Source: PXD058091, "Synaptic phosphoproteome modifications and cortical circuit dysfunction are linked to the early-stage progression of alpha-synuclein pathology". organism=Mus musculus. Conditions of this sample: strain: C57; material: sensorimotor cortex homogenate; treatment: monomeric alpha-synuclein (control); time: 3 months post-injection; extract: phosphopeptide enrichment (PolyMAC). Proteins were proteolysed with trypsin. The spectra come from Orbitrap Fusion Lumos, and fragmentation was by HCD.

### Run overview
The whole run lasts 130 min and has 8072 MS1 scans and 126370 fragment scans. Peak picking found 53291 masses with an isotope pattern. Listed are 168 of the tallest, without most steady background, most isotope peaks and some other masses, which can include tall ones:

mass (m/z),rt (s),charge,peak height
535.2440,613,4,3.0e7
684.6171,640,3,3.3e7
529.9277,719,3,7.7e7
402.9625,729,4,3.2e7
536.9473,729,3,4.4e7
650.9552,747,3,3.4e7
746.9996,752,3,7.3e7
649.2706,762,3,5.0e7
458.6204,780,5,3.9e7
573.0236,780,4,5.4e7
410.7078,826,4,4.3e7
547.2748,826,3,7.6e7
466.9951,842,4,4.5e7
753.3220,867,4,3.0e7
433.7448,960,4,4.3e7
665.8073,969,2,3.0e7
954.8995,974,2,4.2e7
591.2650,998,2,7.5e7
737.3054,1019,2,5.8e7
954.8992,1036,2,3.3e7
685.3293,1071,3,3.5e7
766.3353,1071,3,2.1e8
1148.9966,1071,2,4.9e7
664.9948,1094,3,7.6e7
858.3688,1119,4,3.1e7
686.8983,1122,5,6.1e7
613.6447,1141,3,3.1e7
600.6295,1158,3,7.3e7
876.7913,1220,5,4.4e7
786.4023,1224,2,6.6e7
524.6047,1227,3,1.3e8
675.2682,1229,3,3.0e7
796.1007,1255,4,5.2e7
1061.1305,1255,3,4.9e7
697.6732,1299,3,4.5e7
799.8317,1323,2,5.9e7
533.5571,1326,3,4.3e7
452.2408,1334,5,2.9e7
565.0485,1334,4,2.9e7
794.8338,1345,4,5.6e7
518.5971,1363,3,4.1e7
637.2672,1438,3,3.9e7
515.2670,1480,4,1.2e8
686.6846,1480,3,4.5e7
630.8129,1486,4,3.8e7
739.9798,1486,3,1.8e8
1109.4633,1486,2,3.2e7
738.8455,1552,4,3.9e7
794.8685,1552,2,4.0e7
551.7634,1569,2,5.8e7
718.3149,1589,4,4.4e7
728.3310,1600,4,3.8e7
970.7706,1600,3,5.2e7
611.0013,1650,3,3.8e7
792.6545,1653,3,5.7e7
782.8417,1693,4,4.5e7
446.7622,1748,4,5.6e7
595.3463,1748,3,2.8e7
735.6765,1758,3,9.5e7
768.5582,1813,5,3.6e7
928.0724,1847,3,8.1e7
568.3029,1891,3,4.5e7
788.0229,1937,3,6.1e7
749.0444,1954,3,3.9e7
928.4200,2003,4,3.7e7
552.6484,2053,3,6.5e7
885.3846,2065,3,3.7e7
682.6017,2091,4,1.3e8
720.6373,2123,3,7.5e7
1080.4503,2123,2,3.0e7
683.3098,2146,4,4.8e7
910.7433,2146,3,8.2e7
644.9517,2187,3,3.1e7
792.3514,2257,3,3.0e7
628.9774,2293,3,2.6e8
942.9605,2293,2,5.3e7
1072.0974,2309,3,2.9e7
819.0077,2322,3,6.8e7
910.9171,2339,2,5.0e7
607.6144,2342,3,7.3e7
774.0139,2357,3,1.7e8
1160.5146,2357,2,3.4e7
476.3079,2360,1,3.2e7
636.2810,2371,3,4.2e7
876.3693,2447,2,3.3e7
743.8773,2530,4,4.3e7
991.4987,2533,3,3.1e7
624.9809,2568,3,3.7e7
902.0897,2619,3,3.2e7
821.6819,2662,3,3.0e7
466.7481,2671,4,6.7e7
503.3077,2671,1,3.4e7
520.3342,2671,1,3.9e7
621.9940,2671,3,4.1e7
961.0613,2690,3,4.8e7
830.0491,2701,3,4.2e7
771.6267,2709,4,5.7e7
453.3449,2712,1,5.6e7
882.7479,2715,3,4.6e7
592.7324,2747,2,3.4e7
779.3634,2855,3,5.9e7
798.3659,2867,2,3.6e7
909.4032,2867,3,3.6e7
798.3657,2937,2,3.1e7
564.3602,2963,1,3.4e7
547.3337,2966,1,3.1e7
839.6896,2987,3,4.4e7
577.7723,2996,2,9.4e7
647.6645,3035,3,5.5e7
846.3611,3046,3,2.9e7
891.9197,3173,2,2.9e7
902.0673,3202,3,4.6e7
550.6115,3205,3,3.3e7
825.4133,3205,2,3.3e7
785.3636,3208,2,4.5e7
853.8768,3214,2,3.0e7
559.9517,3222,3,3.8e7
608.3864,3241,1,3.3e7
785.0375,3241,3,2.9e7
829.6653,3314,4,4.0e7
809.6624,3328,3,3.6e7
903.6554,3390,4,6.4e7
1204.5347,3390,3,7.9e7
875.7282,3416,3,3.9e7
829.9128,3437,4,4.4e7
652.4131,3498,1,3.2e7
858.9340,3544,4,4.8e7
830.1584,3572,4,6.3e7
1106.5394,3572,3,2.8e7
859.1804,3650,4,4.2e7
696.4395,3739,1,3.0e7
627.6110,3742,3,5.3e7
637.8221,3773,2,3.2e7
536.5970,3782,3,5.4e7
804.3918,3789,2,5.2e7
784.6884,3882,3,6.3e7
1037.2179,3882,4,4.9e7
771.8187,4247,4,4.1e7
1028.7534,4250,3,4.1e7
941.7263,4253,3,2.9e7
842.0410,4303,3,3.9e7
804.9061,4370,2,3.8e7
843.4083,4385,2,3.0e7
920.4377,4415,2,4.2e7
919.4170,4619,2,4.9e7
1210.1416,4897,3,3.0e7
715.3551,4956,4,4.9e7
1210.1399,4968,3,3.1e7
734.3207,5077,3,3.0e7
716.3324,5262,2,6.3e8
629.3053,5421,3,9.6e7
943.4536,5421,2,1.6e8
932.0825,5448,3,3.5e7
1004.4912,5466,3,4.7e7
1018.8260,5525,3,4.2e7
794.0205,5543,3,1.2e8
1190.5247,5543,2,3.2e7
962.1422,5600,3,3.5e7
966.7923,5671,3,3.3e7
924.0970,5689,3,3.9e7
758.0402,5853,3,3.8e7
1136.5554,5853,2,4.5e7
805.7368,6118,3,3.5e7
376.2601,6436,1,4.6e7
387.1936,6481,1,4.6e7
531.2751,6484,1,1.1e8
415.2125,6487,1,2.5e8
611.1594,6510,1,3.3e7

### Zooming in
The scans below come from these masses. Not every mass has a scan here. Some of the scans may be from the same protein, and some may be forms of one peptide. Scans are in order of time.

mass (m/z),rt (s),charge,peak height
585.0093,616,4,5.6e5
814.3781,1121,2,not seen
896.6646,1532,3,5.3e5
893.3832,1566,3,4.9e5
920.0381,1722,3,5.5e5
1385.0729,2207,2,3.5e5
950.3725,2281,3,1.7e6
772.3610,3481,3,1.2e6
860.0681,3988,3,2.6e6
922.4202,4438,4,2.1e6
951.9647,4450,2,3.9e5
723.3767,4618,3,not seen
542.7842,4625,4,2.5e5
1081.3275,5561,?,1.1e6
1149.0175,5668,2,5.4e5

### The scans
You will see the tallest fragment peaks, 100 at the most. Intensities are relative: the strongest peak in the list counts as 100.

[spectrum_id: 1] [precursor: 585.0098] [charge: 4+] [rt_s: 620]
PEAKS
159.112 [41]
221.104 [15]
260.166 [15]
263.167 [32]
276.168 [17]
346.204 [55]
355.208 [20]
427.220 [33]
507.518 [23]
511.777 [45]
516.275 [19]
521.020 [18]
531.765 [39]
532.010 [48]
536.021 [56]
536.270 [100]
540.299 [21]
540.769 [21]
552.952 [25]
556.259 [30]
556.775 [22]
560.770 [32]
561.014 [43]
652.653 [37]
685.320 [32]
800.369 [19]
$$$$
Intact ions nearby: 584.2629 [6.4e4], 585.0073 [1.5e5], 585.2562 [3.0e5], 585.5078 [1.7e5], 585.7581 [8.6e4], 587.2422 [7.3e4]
Peptide call: unknown

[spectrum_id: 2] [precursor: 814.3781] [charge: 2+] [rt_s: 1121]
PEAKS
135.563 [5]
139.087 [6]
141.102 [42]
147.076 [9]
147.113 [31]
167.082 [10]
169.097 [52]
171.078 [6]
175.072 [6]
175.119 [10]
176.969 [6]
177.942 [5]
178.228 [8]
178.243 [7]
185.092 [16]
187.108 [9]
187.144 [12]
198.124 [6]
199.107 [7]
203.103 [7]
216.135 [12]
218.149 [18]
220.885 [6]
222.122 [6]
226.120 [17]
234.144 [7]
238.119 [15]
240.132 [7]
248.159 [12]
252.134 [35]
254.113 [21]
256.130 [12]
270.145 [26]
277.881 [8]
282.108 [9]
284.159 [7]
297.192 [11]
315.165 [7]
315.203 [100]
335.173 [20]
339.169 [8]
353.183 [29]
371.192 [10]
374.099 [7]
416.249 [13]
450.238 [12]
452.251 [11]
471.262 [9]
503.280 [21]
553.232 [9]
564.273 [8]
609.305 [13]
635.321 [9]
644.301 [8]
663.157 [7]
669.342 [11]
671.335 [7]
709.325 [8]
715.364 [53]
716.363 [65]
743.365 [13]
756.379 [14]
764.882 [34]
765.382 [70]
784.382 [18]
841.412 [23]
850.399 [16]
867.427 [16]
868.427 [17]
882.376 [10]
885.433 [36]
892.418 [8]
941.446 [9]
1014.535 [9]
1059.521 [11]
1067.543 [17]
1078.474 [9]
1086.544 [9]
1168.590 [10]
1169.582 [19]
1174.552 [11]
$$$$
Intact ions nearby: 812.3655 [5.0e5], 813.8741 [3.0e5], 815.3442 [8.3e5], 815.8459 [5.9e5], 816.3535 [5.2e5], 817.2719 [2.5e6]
Peptide call: unassigned

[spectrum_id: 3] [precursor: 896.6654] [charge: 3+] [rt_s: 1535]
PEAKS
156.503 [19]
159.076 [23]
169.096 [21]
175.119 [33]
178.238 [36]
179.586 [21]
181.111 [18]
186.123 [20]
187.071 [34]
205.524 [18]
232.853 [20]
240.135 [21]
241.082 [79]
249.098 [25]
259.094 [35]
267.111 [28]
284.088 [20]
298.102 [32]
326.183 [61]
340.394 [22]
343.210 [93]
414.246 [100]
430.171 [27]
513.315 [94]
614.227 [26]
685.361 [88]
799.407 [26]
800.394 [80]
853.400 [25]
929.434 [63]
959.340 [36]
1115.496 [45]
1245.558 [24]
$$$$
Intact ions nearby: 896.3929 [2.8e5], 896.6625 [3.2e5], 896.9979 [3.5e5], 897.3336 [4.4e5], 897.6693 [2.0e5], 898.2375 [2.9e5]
Peptide call: EHYSDS(+79.97)EEEEEEGEEDGDVAPAR, probability 0.50; EHYS(+79.97)DSEEEEEEGEEDGDVAPAR, probability 0.45
The peaks do not settle the modification site.
Protein: Inner nuclear membrane protein Man1 (Lemd3, Q9WU40)
Annotation for the leading candidate:
175.119 y1
343.210 y3
414.246 y4
513.315 y5
685.361 y7
800.394 y8
929.434 y9
1115.496 y11
267.111 b2
430.171 b3
326.183 y3-17
249.098 b2-18
614.227 b5-18
959.340 b8-98
159.076 int(EG-28)
169.096 int(AP)
187.071 int(EG)
240.135 int(APA)
241.082 int(EE-18)
259.094 int(EE)

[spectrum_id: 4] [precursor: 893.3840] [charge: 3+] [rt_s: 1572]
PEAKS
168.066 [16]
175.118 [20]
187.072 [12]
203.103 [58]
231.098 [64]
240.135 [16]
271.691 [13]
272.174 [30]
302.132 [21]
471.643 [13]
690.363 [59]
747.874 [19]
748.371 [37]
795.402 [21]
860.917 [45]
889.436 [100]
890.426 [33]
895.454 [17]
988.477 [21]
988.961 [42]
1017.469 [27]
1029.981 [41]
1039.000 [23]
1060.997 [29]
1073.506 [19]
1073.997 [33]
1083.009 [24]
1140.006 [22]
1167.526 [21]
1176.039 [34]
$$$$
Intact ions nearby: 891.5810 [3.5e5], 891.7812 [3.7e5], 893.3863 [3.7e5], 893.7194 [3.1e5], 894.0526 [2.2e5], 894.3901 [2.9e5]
Peptide call: TEADSTS(+79.97)EGPEDEAQRGQSTHLPR, probability 0.65; TEADST(+79.97)SEGPEDEAQRGQSTHLPR, probability 0.15; TEADS(+79.97)TSEGPEDEAQRGQSTHLPR, probability 0.10
The peaks do not settle the modification site.
Protein: Inverted formin-2 (Inf2, Q0GNC1)
Annotation for the leading candidate:
175.118 y1
272.174 y2
690.363 y12^2+
747.874 y13^2+
860.917 y15^2+
889.436 y16^2+
231.098 b2
302.132 b3
988.477 y18-98^2+
1039.000 y19-98^2+
1140.006 y21-98^2+
203.103 a2
187.072 int(AD)

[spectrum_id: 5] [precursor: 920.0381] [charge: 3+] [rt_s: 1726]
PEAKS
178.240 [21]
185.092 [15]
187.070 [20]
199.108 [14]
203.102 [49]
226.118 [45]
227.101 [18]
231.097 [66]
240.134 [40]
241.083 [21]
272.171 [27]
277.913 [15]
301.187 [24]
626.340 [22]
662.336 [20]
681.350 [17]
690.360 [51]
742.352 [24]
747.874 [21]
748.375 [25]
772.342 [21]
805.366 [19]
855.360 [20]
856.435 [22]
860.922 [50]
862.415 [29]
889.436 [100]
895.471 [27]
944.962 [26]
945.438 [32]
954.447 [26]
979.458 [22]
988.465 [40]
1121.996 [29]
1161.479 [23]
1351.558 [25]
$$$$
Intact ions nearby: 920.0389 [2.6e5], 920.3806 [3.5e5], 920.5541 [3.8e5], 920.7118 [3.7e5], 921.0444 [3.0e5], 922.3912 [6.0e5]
Peptide call: TEADS(+79.97)TS(+79.97)EGPEDEAQRGQSTHLPR, probability 0.50; TEADST(+79.97)S(+79.97)EGPEDEAQRGQSTHLPR, probability 0.35
The peaks do not settle the modification site.
Protein: Inverted formin-2 (Inf2, Q0GNC1)
Annotation for the leading candidate:
272.171 y2
895.471 y8
690.360 y12^2+
747.874 y13^2+
860.922 y15^2+
889.436 y16^2+
231.097 b2
681.350 y12-18^2+
945.438 y17-17^2+
988.465 y18-98^2+
203.102 a2
187.070 int(AD)
199.108 int(PE-28)
227.101 int(PE)
748.375 y13^2+ iso1

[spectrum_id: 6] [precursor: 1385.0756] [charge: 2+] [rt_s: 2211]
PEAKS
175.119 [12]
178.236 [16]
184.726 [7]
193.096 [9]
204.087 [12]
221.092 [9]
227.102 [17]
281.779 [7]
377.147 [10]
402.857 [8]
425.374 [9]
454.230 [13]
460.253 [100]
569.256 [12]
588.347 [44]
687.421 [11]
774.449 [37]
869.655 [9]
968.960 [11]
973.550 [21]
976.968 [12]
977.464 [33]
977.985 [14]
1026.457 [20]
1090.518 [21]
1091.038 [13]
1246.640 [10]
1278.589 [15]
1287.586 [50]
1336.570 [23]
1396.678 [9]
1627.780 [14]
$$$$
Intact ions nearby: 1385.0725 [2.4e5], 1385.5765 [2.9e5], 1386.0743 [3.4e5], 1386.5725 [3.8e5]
Peptide call: GYSS(+79.97)PEPDIQDS(+79.97)SGSEAQSVKPSTR, probability 0.30; GYSS(+79.97)PEPDIQDSS(+79.97)GSEAQSVKPSTR, probability 0.25; GYSSPEPDIQDS(+79.97)S(+79.97)GSEAQSVKPSTR, probability 0.15; GYS(+79.97)SPEPDIQDS(+79.97)SGSEAQSVKPSTR, probability 0.05
The peaks do not settle the modification site.
Protein: Oxysterol-binding protein-related protein 8 (Osbpl8, B9EJ86), if the peptide is right
Annotation for the leading candidate:
175.119 y1
460.253 y4
588.347 y5
687.421 y6
774.449 y7
973.550 y9
1246.640 y12
221.092 b2
1026.457 y19-17^2+
377.147 b4-98
193.096 a2
227.102 int(PE)
454.230 int(PDIQ)
569.256 int(PDIQD)

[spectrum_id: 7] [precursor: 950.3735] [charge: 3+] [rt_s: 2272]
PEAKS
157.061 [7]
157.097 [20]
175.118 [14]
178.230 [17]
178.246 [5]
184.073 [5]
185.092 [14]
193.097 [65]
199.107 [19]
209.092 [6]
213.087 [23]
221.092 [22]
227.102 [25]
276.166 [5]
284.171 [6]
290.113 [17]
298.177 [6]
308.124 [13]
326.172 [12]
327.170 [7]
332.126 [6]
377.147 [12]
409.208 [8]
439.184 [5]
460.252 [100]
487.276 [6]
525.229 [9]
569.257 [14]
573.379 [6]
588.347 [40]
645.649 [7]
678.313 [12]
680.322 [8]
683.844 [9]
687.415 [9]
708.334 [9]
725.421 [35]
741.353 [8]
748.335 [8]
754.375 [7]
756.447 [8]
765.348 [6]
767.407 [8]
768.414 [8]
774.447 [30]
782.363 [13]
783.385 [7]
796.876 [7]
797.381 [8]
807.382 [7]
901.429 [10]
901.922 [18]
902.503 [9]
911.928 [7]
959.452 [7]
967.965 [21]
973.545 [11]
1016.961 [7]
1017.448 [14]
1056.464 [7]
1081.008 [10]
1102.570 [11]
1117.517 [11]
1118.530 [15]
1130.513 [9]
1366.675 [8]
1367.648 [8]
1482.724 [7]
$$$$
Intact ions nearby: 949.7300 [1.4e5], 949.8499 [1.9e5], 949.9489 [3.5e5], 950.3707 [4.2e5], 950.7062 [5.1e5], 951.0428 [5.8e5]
Peptide call: GYSS(+79.97)PEPDIQDS(+79.97)S(+79.97)GSEAQSVKPSTR, probability 0.25; GYSS(+79.97)PEPDIQDS(+79.97)SGS(+79.97)EAQSVKPSTR, probability 0.20; GYSS(+79.97)PEPDIQDSS(+79.97)GS(+79.97)EAQSVKPSTR, probability 0.15; GYSSPEPDIQDS(+79.97)S(+79.97)GS(+79.97)EAQSVKPSTR, probability 0.15
The peaks do not settle the modification site.
Protein: Oxysterol-binding protein-related protein 8 (Osbpl8, B9EJ86), if the peptide is right
Annotation for the leading candidate:
175.118 y1
276.166 y2
460.252 y4
588.347 y5
687.415 y6
774.447 y7
902.503 y8
973.545 y9
487.276 y9^2+
1102.570 y10
221.092 b2
308.124 b3
756.447 y7-18
290.113 b3-18
377.147 b4-98
1056.464 b10-98
193.097 a2
157.097 int(PS-28)
185.092 int(PS)
199.107 int(PE-28)
209.092 int(PE-18)
213.087 int(PD)
227.102 int(PE)
326.172 int(PDI)
439.184 int(PEPD)
569.257 int(PDIQD)
680.322 int(PEPDIQ)

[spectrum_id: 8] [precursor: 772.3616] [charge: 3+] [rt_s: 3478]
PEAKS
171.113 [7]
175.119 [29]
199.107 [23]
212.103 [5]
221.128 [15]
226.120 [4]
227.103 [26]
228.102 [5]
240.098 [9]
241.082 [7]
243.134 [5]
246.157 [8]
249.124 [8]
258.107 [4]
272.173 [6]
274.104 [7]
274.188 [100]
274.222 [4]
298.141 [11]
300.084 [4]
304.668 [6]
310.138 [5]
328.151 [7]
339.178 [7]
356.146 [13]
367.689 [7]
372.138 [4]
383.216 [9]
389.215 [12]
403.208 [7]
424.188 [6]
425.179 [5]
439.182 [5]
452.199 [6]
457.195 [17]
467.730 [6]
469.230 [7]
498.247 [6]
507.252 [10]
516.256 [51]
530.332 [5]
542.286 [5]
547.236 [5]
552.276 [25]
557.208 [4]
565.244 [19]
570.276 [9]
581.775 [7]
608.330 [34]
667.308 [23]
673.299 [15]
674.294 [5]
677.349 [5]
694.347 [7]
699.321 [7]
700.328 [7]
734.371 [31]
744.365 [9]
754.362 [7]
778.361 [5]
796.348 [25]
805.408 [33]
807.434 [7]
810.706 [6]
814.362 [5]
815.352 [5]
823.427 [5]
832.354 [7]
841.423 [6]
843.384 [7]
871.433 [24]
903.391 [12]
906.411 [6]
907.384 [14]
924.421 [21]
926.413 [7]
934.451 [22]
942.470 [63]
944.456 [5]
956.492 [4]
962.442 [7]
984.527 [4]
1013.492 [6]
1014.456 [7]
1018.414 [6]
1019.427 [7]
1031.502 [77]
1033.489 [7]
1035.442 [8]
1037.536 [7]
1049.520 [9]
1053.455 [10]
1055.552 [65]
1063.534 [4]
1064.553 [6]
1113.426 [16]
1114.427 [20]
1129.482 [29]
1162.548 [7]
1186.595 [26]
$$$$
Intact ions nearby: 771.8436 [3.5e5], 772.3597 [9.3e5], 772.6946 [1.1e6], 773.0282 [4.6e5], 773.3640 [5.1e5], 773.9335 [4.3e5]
Peptide call: TFTGEHVVALMPEAGS(+79.97)PQHAR, probability 0.99
Protein: Ganglioside-induced differentiation-associated protein 1-like 1 (Gdap1l1, Q8VE33)
Annotation:
175.119 y1
246.157 y2
383.216 y3
608.330 y5
304.668 y5^2+
832.354 y7
903.391 y8
452.199 y8^2+
1129.482 y10
565.244 y10^2+
249.124 b2
673.299 b6
871.433 b8
942.470 b9
1055.552 b10
1186.595 b11
677.349 y6-98
339.178 y6-98^2+
734.371 y7-98
367.689 y7-98^2+
805.408 y8-98
403.208 y8-98^2+
934.451 y9-98
467.730 y9-98^2+
1031.502 y10-98
516.256 y10-98^2+
1162.548 y11-98
581.775 y11-98^2+
841.423 y16-98^2+
328.151 b6-18^2+
754.362 b7-18
1037.536 b10-18
221.128 a2
171.113 int(VA)
199.107 int(PE-28)
226.120 int(PQ)
227.103 int(PE)
240.098 int(EAG-18)
258.107 int(EAG)
298.141 int(PEA)
425.179 int(TGEH)

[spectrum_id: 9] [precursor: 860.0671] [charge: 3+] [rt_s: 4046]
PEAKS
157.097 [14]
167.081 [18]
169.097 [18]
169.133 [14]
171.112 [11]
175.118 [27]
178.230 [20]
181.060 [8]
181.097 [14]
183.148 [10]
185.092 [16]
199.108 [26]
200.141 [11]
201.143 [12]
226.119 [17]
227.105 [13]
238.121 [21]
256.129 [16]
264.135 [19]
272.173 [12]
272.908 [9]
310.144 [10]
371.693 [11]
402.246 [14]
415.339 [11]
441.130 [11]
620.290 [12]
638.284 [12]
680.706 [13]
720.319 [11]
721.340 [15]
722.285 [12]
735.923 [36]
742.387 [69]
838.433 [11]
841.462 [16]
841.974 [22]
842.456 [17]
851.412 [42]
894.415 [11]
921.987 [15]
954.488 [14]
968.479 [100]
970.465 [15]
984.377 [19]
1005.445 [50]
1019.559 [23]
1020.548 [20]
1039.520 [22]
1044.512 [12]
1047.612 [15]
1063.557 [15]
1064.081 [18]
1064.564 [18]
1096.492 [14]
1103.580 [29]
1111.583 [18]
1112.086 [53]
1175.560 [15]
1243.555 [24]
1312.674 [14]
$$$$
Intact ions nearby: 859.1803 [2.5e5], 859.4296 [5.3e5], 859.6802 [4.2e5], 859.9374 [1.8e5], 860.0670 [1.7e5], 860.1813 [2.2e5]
Peptide call: no reliable match

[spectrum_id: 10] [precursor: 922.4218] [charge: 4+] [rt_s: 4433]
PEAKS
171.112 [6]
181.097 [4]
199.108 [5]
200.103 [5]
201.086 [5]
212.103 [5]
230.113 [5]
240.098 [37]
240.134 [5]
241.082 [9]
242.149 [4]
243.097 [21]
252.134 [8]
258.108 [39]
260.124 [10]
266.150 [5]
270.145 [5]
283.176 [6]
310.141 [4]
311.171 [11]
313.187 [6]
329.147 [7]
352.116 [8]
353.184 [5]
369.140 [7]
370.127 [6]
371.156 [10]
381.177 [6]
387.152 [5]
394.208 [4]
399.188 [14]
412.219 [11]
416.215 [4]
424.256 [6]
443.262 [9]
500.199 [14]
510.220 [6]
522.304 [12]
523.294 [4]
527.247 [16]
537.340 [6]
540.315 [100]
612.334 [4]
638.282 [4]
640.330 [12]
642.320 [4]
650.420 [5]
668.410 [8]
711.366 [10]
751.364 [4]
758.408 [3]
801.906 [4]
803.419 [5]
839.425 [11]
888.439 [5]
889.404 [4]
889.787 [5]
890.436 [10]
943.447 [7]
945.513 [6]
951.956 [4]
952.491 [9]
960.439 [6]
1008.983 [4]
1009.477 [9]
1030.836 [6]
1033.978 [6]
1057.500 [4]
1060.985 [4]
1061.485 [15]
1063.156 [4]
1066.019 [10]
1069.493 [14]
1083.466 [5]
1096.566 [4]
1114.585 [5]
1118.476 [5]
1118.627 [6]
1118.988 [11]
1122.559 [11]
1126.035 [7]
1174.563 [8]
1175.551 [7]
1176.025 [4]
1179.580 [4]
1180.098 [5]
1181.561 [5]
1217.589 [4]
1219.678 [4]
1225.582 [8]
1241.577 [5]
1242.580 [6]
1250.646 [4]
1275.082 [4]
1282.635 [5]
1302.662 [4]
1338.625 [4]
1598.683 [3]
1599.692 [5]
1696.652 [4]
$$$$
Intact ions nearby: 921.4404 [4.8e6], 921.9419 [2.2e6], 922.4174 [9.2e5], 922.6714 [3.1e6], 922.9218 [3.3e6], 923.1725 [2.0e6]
Peptide call: (+42.01)-AEQEPTAEQLAQIAAENEEDEHS(+79.97)VNYKPPAQK, probability 0.90
Protein: Rho GDP-dissociation inhibitor 1 (Arhgdia, Q99PT1)
Annotation:
443.262 y4
540.315 y5
668.410 y6
945.513 y8
1118.476 y19^2+
1063.156 y28^3+
243.097 b2
371.156 b3
500.199 b4
1338.625 b12
1033.978 y18-98^2+
1069.493 y19-98^2+
1126.035 y20-98^2+
1225.582 y22-98^2+
252.134 int(PTA-18)
266.150 int(PPA)
270.145 int(PTA)
313.187 int(QLA)
329.147 int(AEQ)
369.140 int(EQE-18)
387.152 int(EQE)
394.208 int(PPAQ)
399.188 int(EPTA)
527.247 int(PTAEQ)
640.330 int(PTAEQL)

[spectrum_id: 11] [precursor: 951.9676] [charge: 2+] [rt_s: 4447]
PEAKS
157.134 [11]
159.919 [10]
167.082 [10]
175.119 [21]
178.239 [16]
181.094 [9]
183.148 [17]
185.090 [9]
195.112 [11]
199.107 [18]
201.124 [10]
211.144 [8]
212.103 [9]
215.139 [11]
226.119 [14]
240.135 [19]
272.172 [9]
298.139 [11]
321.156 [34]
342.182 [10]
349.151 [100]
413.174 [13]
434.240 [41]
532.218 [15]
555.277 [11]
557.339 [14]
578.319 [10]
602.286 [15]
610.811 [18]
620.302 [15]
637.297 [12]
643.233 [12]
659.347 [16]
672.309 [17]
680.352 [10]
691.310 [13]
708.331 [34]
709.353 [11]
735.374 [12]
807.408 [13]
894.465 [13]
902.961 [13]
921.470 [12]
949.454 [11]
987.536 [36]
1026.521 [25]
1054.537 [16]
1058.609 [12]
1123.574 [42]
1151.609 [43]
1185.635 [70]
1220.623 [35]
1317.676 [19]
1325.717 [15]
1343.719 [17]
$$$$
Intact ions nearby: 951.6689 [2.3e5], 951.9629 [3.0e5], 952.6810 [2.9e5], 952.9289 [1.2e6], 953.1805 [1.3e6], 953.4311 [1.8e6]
Peptide call: no confident match

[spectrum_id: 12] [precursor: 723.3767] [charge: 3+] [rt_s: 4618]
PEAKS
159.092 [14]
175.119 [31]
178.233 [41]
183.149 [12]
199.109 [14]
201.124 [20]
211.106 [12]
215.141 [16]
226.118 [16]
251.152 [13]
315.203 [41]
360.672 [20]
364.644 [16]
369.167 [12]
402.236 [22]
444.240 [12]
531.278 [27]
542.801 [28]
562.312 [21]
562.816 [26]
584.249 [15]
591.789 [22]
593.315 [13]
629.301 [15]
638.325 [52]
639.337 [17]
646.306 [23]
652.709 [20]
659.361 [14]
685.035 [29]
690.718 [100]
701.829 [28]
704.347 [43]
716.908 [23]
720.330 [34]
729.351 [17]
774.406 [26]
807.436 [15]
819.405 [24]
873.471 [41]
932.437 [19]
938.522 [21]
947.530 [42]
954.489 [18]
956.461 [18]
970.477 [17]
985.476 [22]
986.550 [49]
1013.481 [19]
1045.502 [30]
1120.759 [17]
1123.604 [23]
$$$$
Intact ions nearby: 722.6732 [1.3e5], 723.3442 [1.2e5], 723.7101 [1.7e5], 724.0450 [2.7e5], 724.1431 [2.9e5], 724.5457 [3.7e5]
Peptide call: DSRPLS(+79.97)PVLHLVKDESPAK, probability 0.85; DS(+79.97)RPLSPVLHLVKDESPAK, probability 0.15
The peaks do not settle the modification site.
Protein: SEC24 homolog B, COPII coat complex component (Sec24b, Q80ZX0)
Annotation for the leading candidate:
315.203 y3
402.236 y4
531.278 y5
646.306 y6
774.406 y7
873.471 y8
986.550 y9
1123.604 y10
562.312 y10^2+
716.908 y13^2+
685.035 y18^3+
932.437 b8
1045.502 b9
591.789 b10^2+
201.124 y2-17
638.325 b6-98
947.530 b9-98
542.801 b10-98^2+
690.718 precursor-98^3+
251.152 int(LH)
562.816 y10^2+ iso1

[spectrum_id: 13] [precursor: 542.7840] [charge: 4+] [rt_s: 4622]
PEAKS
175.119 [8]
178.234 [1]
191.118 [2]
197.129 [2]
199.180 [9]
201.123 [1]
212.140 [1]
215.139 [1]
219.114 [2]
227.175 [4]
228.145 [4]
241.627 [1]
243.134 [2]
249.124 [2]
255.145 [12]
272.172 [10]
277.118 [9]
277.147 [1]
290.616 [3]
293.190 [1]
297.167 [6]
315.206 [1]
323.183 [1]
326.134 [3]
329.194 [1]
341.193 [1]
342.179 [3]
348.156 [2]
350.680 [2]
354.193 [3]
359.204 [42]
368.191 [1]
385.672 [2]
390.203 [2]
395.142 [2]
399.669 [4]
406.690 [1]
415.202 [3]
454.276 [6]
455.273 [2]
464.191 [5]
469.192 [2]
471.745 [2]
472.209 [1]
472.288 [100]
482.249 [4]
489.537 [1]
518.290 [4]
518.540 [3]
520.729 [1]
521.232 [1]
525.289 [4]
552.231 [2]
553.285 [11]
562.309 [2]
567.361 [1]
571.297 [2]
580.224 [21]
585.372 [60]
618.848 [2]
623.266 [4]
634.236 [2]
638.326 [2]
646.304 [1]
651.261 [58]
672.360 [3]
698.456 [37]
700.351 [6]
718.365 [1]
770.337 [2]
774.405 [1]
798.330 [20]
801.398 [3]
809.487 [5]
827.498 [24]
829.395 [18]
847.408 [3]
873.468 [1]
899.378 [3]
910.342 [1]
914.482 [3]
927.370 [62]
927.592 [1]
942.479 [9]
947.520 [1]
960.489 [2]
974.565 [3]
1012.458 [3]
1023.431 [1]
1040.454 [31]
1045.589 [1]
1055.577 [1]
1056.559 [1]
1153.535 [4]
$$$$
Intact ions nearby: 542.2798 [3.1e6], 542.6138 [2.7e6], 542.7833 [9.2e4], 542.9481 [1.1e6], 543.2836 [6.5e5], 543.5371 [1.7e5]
The same neutral mass as scan 12, in a different charge state and at about the same time. The peaks in common include that scan's y3, y6, y7, y8 and y10^2+.
Peptide call: DSRPLS(+79.97)PVLHLVKDESPAK, probability 0.80
Protein: SEC24 homolog B, COPII coat complex component (Sec24b, Q80ZX0), if the peptide is right
Annotation:
315.206 y3
646.304 y6
774.405 y7
873.468 y8
562.309 y10^2+
618.848 y11^2+
201.123 y2-17
638.326 b6-98
368.191 b7-98^2+
947.520 b9-98
518.290 precursor-98^4+
518.540 precursor-98^4+ iso1

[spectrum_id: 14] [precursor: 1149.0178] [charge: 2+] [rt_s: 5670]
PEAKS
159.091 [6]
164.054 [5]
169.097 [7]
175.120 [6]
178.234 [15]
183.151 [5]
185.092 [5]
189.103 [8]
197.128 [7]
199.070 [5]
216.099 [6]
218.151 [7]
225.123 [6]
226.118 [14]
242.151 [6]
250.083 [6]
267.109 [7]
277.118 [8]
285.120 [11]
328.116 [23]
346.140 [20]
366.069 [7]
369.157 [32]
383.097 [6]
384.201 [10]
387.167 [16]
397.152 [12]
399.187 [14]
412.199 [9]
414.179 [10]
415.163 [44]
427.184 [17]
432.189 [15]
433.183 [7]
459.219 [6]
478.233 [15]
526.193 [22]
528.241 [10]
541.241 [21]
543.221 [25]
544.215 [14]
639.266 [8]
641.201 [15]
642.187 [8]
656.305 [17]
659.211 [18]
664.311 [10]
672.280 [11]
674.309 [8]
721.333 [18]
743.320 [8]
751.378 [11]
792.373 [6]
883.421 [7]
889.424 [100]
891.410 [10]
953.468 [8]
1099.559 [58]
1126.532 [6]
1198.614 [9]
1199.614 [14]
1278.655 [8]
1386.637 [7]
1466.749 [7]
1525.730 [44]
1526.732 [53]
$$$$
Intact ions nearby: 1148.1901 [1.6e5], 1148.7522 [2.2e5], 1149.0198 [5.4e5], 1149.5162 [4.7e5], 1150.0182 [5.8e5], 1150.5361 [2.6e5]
Peptide call: QSS(+79.97)FEIPDDVPLPAGWEMAK, probability 0.95
Protein: Transcriptional coactivator YAP1 (Yap1, P46938)
Annotation:
218.151 y2
478.233 y4
664.311 y5
721.333 y6
792.373 y7
889.424 y8
1099.559 y10
1198.614 y11
1525.730 y14
216.099 b2
383.097 b3
659.211 b5
199.070 b2-17
285.120 b3-98
366.069 b3-17
432.189 b4-98
641.201 b5-18
642.187 b5-17
674.309 b6-98
226.118 int(PAG)
328.116 int(PDD)
412.199 int(PAGW)
427.184 int(PDDV)
541.241 int(PAGWE)
672.280 int(PAGWEM)
159.091 imm. W
1199.614 y11 iso1
1526.732 y14 iso1

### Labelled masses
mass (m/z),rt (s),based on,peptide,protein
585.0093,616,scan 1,unassigned,-
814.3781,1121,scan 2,unassigned,-
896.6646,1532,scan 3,EHYSDS(+79.97)EEEEEEGEEDGDVAPAR (site uncertain),Lemd3
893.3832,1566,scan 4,TEADSTS(+79.97)EGPEDEAQRGQSTHLPR (site uncertain),Inf2
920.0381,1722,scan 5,TEADS(+79.97)TS(+79.97)EGPEDEAQRGQSTHLPR (site uncertain),Inf2
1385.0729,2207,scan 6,GYSS(+79.97)PEPDIQDS(+79.97)SGSEAQSVKPSTR (only a guess),"Osbpl8, if the peptide is right"
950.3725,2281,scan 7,GYSS(+79.97)PEPDIQDS(+79.97)S(+79.97)GSEAQSVKPSTR (only a guess),"Osbpl8, if the peptide is right"
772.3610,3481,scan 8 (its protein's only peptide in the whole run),TFTGEHVVALMPEAGS(+79.97)PQHAR,Gdap1l1 (rests on one peptide)
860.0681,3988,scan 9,unassigned,-
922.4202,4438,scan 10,(+42.01)-AEQEPTAEQLAQIAAENEEDEHS(+79.97)VNYKPPAQK,Arhgdia
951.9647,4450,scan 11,unassigned,-
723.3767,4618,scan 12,DSRPLS(+79.97)PVLHLVKDESPAK (site uncertain),Sec24b
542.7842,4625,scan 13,DSRPLS(+79.97)PVLHLVKDESPAK (uncertain),"Sec24b, if the peptide is right"
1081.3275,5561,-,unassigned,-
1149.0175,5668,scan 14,QSS(+79.97)FEIPDDVPLPAGWEMAK,Yap1